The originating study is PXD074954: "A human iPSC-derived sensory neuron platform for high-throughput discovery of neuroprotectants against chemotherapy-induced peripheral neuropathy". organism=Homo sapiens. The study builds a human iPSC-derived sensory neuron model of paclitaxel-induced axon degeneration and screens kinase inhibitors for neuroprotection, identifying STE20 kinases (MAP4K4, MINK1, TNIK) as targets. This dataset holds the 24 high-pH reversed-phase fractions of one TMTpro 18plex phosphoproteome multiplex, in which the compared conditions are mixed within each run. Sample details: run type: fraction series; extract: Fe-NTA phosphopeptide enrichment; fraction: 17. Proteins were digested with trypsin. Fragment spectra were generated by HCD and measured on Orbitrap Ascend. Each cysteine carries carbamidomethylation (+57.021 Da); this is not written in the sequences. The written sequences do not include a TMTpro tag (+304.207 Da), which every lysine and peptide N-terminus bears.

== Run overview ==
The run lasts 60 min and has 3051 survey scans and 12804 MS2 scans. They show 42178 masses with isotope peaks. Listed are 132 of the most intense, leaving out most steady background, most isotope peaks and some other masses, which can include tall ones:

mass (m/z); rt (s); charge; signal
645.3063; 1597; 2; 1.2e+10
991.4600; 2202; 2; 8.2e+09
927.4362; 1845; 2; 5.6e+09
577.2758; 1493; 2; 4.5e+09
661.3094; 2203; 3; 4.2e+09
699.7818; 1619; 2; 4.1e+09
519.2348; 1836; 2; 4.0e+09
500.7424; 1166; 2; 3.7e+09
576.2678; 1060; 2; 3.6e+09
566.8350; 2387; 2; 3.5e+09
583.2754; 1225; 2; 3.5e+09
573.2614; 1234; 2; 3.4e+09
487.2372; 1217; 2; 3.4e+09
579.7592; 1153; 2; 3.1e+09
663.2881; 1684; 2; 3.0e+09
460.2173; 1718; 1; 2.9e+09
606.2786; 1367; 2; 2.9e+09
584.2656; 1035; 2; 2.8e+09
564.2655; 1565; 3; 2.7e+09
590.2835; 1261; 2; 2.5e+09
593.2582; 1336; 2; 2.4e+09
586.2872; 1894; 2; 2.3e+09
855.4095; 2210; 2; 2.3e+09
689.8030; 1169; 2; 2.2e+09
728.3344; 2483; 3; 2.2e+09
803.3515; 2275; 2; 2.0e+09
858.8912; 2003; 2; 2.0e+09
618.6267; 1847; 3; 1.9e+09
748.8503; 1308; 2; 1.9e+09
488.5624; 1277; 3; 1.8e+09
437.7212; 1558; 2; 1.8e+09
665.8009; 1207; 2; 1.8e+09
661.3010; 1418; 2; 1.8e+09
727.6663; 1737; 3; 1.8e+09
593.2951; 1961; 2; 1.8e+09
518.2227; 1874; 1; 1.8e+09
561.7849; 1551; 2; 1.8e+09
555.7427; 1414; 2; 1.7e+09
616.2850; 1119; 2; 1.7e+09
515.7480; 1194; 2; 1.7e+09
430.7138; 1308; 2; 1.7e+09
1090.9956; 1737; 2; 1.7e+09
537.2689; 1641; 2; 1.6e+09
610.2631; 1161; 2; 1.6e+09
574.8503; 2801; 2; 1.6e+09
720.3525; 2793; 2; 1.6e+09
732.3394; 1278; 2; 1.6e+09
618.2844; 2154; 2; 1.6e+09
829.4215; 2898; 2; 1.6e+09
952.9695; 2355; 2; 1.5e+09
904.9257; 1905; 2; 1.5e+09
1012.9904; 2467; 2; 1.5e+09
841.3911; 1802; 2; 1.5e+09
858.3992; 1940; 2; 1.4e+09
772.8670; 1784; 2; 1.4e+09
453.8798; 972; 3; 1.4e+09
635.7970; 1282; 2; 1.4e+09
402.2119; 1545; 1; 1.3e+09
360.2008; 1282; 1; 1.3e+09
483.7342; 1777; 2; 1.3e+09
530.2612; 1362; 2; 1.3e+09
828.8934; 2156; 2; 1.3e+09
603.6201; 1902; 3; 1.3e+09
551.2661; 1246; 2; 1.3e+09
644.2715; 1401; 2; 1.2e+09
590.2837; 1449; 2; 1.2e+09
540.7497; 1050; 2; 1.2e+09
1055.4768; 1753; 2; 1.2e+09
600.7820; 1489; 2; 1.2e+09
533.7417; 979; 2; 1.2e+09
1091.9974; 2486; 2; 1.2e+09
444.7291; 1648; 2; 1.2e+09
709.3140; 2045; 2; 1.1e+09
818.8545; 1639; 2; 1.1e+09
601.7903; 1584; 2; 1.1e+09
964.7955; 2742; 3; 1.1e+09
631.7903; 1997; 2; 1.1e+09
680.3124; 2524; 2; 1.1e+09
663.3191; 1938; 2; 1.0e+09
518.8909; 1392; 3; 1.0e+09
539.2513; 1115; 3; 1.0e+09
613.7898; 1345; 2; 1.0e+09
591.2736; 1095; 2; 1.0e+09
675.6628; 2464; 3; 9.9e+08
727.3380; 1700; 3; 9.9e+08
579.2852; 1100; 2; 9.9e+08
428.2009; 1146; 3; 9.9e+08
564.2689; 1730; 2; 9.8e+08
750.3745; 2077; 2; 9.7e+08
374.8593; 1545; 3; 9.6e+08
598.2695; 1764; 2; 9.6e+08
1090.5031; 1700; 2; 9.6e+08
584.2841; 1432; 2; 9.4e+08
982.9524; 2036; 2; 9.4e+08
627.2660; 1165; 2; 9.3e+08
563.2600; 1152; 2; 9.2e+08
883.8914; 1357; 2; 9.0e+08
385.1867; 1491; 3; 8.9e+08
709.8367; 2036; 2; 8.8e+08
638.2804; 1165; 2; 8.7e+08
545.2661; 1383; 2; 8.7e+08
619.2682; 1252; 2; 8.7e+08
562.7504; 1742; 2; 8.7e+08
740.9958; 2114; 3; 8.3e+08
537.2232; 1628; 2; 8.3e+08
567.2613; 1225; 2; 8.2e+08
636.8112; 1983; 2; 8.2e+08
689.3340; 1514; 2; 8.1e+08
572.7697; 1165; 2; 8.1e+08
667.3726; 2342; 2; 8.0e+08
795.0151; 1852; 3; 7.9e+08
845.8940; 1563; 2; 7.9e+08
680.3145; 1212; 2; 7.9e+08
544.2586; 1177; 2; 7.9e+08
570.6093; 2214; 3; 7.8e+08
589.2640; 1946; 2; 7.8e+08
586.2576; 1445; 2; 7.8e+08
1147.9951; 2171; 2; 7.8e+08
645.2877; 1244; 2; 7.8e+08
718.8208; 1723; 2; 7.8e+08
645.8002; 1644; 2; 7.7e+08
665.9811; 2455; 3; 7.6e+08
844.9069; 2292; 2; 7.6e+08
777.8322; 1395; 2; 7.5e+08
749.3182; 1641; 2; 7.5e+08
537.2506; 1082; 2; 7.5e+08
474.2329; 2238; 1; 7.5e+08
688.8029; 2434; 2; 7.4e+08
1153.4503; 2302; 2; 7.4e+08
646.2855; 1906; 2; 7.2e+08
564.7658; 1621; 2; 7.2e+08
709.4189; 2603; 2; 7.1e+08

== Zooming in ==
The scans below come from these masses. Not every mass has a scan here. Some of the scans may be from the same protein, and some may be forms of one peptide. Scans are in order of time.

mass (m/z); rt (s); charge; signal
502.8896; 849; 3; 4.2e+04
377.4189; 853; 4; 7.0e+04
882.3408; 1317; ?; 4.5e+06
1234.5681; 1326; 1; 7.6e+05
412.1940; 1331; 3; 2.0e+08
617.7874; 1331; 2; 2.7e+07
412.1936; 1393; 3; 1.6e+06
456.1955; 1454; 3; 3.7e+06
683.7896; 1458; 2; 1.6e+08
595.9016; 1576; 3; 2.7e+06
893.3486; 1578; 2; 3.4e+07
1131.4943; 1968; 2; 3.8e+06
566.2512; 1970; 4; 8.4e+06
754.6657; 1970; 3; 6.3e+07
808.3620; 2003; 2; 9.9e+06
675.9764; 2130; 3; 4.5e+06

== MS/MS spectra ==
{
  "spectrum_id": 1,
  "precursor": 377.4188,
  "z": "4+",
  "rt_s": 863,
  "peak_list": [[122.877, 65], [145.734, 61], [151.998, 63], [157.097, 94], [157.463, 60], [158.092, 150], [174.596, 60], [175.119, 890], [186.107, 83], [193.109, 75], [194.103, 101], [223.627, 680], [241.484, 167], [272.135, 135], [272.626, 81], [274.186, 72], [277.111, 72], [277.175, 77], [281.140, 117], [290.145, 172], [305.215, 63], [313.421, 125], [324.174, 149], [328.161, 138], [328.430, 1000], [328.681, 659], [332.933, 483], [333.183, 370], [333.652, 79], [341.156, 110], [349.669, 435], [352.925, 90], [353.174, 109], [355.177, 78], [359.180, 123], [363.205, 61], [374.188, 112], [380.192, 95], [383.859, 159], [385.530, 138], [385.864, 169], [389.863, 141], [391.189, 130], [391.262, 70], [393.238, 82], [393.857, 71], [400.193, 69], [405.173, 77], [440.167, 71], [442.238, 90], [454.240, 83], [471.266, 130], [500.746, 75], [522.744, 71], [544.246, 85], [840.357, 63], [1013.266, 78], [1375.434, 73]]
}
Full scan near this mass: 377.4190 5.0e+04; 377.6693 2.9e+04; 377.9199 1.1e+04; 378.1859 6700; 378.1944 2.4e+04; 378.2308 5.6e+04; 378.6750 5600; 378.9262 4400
Possible peptides:
* S[Phospho]RT[Phospho]HDRDR, probability 99%
Explained peaks:
mz,ion
175.119,y1
223.627,y3++
349.669,y5++
290.145,y2
158.092,y1-NH3
272.135,y2-H2O
391.189,y6-H3PO4++
281.140,y4++
341.156,y5-NH3++
353.174,p-H3PO4++++ iso1
352.925,p-H3PO4++++
544.246,y4-NH3
272.626,y4-NH3++
305.215,whole tag

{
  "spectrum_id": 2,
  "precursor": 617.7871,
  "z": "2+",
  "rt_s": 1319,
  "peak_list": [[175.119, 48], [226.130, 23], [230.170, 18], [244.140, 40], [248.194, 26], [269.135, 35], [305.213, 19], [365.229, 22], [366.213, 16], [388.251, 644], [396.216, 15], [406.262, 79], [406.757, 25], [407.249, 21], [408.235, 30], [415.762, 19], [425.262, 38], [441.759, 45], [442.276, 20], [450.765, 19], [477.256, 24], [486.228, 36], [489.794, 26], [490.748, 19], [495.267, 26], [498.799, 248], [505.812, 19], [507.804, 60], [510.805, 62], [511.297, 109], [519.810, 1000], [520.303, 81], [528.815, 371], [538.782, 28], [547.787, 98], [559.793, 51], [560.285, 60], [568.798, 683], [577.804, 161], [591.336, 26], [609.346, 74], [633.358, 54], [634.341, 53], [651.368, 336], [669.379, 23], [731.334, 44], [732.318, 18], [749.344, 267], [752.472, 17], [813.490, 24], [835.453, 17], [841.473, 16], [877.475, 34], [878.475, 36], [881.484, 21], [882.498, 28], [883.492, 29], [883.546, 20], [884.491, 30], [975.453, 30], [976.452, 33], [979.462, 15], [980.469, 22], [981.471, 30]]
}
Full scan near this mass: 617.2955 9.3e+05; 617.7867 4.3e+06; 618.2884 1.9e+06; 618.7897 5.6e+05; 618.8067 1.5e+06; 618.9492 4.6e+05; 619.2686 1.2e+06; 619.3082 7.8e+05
Possible peptides:
* T[Phospho]PPGRS[Phospho]R, probability 98%
Explained peaks:
mz,ion
568.798,p-H3PO4++
651.368,y6-H3PO4
749.344,y6
175.119,y1
731.334,y6-H2O
244.140,y2-H3PO4
486.228,b1
408.235,internal-PPGR
305.213,whole tag
732.318,y6-NH3

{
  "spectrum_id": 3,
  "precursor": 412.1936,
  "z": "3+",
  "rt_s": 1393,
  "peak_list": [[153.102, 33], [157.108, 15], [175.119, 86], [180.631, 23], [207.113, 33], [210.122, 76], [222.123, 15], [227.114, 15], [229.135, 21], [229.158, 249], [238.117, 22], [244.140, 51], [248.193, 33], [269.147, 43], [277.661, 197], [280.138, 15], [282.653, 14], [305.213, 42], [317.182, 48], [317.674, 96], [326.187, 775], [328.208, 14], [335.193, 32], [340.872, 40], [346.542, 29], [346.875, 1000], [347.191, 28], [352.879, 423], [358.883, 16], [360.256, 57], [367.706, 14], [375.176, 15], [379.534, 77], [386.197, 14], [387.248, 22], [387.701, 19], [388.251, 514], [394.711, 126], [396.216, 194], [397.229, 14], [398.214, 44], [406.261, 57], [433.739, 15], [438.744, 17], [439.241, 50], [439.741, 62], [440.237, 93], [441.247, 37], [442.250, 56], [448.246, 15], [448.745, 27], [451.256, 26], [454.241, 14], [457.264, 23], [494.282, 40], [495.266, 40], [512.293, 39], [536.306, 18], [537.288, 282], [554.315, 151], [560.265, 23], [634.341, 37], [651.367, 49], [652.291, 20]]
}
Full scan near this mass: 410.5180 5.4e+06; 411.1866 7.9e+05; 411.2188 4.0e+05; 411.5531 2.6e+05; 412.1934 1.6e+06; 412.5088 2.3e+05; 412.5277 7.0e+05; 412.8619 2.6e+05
Possible peptides:
* T[Phospho]PPGRS[Phospho]R, probability 99%
Explained peaks:
mz,ion
326.187,y6-H3PO4++
277.661,y5-H3PO4++
554.315,y5-H3PO4
175.119,y1
379.534,p-H3PO4+++
244.140,y2-H3PO4
651.367,y6-H3PO4
305.213,whole tag
457.264,y4-H3PO4
229.135,y4-H3PO4++
652.291,y5
157.108,y1-H2O
375.176,y6++

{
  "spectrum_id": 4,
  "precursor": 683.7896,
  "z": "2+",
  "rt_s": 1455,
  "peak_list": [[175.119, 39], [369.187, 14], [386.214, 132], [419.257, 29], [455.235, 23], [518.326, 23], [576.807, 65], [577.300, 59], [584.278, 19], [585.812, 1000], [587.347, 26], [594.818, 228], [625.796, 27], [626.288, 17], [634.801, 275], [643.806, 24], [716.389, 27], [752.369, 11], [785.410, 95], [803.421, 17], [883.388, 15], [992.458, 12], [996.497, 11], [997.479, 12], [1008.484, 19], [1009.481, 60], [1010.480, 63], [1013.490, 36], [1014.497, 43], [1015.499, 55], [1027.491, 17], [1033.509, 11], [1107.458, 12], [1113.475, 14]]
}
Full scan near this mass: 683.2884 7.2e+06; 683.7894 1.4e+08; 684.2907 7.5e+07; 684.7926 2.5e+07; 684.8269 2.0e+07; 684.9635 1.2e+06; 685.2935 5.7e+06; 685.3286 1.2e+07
Possible peptides:
* NVS[Phospho]ES[Phospho]PNR, probability 99%
Explained peaks:
mz,ion
634.801,p-H3PO4++
386.214,y3
175.119,y1
419.257,b1
716.389,b4-H3PO4
587.347,b3-H3PO4
518.326,b2
455.235,y4-H3PO4
584.278,y5-H3PO4
883.388,b5-H3PO4
369.187,y3-NH3

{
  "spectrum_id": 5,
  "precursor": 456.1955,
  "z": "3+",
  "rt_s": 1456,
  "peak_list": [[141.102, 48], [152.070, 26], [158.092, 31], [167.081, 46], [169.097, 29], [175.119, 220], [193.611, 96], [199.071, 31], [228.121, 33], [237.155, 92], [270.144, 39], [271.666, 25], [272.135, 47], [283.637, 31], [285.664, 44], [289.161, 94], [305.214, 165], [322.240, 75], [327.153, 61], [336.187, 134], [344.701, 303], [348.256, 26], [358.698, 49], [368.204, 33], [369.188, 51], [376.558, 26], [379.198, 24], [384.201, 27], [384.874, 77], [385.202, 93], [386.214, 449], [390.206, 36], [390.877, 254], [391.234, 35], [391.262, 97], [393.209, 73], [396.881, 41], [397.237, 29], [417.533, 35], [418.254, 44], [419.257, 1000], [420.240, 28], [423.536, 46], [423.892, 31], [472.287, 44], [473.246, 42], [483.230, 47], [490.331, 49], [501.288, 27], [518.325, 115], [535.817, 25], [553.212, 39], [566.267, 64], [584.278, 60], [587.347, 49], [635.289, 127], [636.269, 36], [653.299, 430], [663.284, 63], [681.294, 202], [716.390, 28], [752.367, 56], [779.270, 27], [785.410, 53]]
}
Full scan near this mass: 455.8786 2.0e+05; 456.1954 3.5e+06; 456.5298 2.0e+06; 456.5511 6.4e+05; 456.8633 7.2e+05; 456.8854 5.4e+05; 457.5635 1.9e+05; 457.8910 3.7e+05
Same neutral mass as scan 4, in a different charge state and at about the same time. The peaks in common include that scan's b1, b2, y1 and y3.
Possible peptides:
* NVS[Phospho]ES[Phospho]PNR, probability 99%
Explained peaks:
mz,ion
419.257,b1
386.214,y3
175.119,y1
305.214,whole tag
518.325,b2
391.262,a1
193.611,y3++
289.161,y2
584.278,y5-H3PO4
369.188,y3-NH3
490.331,a2
587.347,b3-H3PO4
272.135,y2-NH3
423.536,p-H3PO4+++
553.212,y4
228.121,y4-H3PO4++
368.204,y3-H2O
158.092,y1-NH3
716.390,b4-H3PO4

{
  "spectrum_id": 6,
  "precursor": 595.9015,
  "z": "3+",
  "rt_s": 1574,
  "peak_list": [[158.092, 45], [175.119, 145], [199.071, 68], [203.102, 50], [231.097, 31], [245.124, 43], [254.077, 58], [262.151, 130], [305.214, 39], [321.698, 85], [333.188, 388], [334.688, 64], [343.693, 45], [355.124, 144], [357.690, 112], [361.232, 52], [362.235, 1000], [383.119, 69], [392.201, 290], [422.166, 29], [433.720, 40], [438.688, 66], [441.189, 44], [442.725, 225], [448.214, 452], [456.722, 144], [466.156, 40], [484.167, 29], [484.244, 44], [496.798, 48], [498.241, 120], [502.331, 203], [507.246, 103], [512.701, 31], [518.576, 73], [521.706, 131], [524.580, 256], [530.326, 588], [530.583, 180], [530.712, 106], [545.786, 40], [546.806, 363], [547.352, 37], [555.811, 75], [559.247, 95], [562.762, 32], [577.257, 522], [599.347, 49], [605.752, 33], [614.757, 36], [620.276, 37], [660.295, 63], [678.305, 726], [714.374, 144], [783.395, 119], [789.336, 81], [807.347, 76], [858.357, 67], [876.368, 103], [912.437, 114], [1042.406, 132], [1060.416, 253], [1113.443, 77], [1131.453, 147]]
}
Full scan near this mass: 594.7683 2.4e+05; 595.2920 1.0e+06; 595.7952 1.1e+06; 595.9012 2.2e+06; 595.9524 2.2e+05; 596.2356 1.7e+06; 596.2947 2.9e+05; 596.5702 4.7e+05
Possible peptides:
* GPAS[Phospho]DS[Phospho]ETEDASR, probability 99%
Explained peaks:
mz,ion
362.235,b1
678.305,y6
530.326,b3
577.257,y5
448.214,y4
333.188,y3
502.331,a3
175.119,y1
714.374,b5-H3PO4
262.151,y2
876.368,y8-H3PO4
559.247,y5-H2O
789.336,y7-H2O
807.347,y7
438.688,y8-H3PO4++
660.295,y6-H2O
203.102,internal-ET-CO
599.347,b4-H3PO4
158.092,y1-NH3
245.124,y2-NH3
305.214,whole tag
231.097,internal-ET

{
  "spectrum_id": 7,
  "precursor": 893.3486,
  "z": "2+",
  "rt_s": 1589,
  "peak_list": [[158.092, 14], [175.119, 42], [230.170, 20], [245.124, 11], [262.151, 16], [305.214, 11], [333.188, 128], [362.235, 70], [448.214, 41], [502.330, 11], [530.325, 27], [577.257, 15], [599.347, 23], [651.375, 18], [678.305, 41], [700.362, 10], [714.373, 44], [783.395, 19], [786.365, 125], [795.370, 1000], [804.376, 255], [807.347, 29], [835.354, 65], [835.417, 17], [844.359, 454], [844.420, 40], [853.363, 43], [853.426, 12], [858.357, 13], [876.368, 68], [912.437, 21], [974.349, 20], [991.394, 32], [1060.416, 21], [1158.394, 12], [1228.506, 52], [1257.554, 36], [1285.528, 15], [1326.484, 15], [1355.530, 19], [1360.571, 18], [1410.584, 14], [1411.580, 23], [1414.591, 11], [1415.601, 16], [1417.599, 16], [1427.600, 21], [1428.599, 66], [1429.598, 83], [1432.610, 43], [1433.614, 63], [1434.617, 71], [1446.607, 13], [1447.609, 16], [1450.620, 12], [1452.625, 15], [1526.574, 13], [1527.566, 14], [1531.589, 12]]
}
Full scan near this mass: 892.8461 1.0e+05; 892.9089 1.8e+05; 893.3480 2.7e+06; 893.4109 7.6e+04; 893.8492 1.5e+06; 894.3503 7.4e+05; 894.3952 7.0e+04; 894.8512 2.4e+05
Same neutral mass as scan 6, at another charge and at about the same time. Shared peaks include that scan's b3, y1, y2, y3, y4, y5, y6 and y7.
Possible peptides:
* GPAS[Phospho]DS[Phospho]ETEDASR, probability 99%
Explained peaks:
mz,ion
844.359,p-H3PO4++
333.188,y3
362.235,b1
876.368,y8-H3PO4
714.373,b5-H3PO4
175.119,y1
678.305,y6
448.214,y4
991.394,y9-H3PO4
807.347,y7
530.325,b3
599.347,b4-H3PO4
974.349,y8
1355.530,b10-H3PO4
262.151,y2
577.257,y5
1326.484,y12-H3PO4
158.092,y1-NH3
1158.394,y10-H3PO4
502.330,a3
305.214,whole tag
245.124,y2-NH3

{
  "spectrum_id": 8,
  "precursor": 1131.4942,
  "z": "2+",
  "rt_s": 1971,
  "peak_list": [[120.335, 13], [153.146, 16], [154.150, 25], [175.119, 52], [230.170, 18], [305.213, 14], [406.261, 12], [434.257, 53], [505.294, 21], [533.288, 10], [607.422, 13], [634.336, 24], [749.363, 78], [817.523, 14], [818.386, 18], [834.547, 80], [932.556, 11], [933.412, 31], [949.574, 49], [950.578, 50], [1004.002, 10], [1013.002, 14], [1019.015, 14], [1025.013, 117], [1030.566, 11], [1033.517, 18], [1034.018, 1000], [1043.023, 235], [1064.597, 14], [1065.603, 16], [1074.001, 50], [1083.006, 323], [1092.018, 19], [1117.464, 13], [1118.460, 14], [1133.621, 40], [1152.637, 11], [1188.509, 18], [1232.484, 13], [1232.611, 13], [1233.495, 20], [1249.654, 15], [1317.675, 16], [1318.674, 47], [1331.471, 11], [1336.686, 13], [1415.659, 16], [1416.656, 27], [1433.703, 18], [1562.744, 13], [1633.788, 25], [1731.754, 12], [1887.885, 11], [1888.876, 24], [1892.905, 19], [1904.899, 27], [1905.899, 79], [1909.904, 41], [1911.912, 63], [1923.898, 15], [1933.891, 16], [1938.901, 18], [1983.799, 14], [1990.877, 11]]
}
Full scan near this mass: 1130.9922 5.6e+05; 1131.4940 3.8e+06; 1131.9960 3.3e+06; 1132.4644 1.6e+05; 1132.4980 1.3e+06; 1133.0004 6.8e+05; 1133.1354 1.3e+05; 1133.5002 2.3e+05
Possible peptides:
* EAEDS[Phospho]DS[Phospho]DDNIKR, probability 99%
Explained peaks:
mz,ion
834.547,y4
749.363,b4
434.257,b1
175.119,y1
950.578,y5 iso1
949.574,y5
1133.621,y7-H3PO4
933.412,b6-H3PO4
634.336,b3
505.294,b2
818.386,b5-H3PO4
1065.603,y6 iso1
1415.659,y9-H3PO4
305.213,whole tag
817.523,y4-NH3
1064.597,y6
607.422,y2
406.261,a1
932.556,y5-NH3

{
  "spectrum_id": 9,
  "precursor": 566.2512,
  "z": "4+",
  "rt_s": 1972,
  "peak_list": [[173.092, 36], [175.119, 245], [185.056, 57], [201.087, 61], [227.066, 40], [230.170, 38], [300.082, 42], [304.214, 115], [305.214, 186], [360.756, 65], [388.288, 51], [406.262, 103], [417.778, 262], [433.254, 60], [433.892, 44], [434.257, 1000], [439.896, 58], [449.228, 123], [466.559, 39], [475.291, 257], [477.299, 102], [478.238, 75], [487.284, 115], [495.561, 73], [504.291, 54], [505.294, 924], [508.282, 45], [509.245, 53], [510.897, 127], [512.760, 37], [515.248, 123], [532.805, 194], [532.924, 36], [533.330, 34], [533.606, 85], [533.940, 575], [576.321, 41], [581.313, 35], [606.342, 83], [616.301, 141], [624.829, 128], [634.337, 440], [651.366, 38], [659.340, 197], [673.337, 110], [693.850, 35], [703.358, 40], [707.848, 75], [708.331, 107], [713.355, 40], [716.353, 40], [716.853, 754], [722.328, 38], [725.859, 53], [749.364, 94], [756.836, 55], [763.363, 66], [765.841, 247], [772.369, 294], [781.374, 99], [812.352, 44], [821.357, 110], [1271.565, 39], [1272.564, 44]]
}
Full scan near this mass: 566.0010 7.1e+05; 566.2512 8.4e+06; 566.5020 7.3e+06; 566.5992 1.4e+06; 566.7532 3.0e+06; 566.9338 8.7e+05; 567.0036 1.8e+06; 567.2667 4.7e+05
Same neutral mass as scan 8, in a different charge state and at about the same time. The peaks in common include scan 8's b1, b2, b3, b4 and y1.
Possible peptides:
* EAEDS[Phospho]DS[Phospho]DDNIKR, probability 99%
Explained peaks:
mz,ion
434.257,b1
505.294,b2
634.337,b3
417.778,y4++
475.291,y5++
765.841,y10-H3PO4++
175.119,y1
532.805,y6++
305.214,whole tag
616.301,y7++
624.829,y8-H3PO4++
487.284,b2-H2O
304.214,y2++
708.331,y9-H3PO4++
406.262,a1
477.299,a2
749.364,b4
606.342,a3
360.756,y3++
201.087,internal-AE
173.092,internal-AE-CO

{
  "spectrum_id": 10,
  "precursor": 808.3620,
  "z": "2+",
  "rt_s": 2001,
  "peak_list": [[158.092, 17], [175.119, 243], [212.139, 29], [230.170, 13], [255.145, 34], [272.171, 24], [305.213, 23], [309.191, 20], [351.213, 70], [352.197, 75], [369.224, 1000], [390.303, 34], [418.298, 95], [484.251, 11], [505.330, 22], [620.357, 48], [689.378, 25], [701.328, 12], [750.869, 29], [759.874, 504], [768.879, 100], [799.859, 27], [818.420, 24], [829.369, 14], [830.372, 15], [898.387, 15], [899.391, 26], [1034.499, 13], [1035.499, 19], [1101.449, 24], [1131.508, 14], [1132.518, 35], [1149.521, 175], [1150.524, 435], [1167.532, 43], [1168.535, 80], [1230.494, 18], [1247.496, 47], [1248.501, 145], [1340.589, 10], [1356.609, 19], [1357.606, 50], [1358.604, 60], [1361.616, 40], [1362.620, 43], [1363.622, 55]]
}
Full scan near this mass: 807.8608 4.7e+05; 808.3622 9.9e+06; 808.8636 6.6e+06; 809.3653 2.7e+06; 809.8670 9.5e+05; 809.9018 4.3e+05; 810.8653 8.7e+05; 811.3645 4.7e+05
Possible peptides:
* ISDS[Phospho]ESEDPPR, probability 98%
Explained peaks:
mz,ion
369.224,y3
175.119,y1
1149.521,b8-H3PO4
418.298,b1
352.197,y3-NH3
351.213,y3-H2O
620.357,b3
1247.496,b8
255.145,y2-NH3
390.303,a1
689.378,b4-H3PO4
272.171,y2
818.420,b5-H3PO4
305.213,whole tag
505.330,b2
158.092,y1-NH3
898.387,b5-H2O
830.372,y7 iso1
829.369,y7
1034.499,b7-H3PO4
484.251,y4

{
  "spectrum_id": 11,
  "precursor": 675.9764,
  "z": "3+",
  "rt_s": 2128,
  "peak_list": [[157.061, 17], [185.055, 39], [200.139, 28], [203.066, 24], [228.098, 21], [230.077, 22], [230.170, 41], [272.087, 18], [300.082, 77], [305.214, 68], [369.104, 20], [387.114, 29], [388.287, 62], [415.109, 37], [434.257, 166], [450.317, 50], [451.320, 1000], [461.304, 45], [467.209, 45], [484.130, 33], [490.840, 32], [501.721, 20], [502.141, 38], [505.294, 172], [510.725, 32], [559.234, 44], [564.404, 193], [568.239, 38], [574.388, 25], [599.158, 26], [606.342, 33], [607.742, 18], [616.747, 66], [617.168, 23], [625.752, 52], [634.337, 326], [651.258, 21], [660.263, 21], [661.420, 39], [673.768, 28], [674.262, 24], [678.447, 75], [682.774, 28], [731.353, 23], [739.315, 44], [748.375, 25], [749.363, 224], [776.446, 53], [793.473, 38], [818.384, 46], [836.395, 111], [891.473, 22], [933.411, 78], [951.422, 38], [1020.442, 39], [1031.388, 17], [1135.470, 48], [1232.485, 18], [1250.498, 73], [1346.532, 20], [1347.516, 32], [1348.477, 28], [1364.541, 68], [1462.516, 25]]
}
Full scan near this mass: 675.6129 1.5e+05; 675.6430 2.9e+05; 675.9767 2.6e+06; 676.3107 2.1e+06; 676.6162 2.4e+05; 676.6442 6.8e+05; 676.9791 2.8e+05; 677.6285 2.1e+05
Against scan 8, this peptide measures about 236.07 Da lighter. Shared peaks include scan 8's b1, b2, b3 and b4.
Possible peptides:
* EAEDSDS[Phospho]DDNIK, probability 55%
* EAEDS[Phospho]DSDDNIK, probability 40%
Explained peaks for the leading candidate:
mz,ion
451.320,y1
634.337,b3
749.363,b4
564.404,y2
505.294,b2
434.257,b1
836.395,b5
933.411,b6-H2O
678.447,y3
1250.498,b9-H3PO4
305.214,whole tag
1364.541,b10-H3PO4
776.446,y4-NH3
1135.470,b8-H3PO4
818.384,b5-H2O
185.055,internal-DS-H2O
661.420,y3-NH3
1020.442,b7-H3PO4
951.422,b6
793.473,y4
606.342,a3
1348.477,b9
1462.516,b10
203.066,internal-DS
731.353,b4-H2O
230.077,internal-DN
891.473,y5-NH3

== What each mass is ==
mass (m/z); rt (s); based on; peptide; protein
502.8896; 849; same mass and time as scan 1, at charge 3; S[Phospho]RT[Phospho]HDRDR; PPIG
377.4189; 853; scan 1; S[Phospho]RT[Phospho]HDRDR; PPIG
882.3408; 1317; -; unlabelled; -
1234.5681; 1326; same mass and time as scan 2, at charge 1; T[Phospho]PPGRS[Phospho]R; PPIG
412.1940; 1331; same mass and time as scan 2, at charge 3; T[Phospho]PPGRS[Phospho]R; PPIG
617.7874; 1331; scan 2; T[Phospho]PPGRS[Phospho]R; PPIG
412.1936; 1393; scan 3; T[Phospho]PPGRS[Phospho]R; PPIG
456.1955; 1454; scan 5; NVS[Phospho]ES[Phospho]PNR; PPIG
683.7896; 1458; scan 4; NVS[Phospho]ES[Phospho]PNR; PPIG
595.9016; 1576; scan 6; GPAS[Phospho]DS[Phospho]ETEDASR; IWS1
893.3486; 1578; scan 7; GPAS[Phospho]DS[Phospho]ETEDASR; IWS1
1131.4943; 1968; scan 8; EAEDS[Phospho]DS[Phospho]DDNIKR; IWS1
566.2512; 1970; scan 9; EAEDS[Phospho]DS[Phospho]DDNIKR; IWS1
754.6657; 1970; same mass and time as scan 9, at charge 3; EAEDS[Phospho]DS[Phospho]DDNIKR; IWS1
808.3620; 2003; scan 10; ISDS[Phospho]ESEDPPR; IWS1
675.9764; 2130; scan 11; EAEDSDS[Phospho]DDNIK (site uncertain); IWS1

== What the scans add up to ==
- Scans 1, 2, 3, 4 and 5: 3 peptides of Peptidyl-prolyl cis-trans isomerase G (PPIG, Q13427). These scans cover residues 411-418, 577-584 and 611-617 of its 754 residues.
- Scans 6, 7, 8, 9, 10 and 11: 4 peptides of Protein IWS1 homolog (IWS1, Q96ST2). These scans cover residues 247-257, 310-322 and 507-519 of its 819 residues.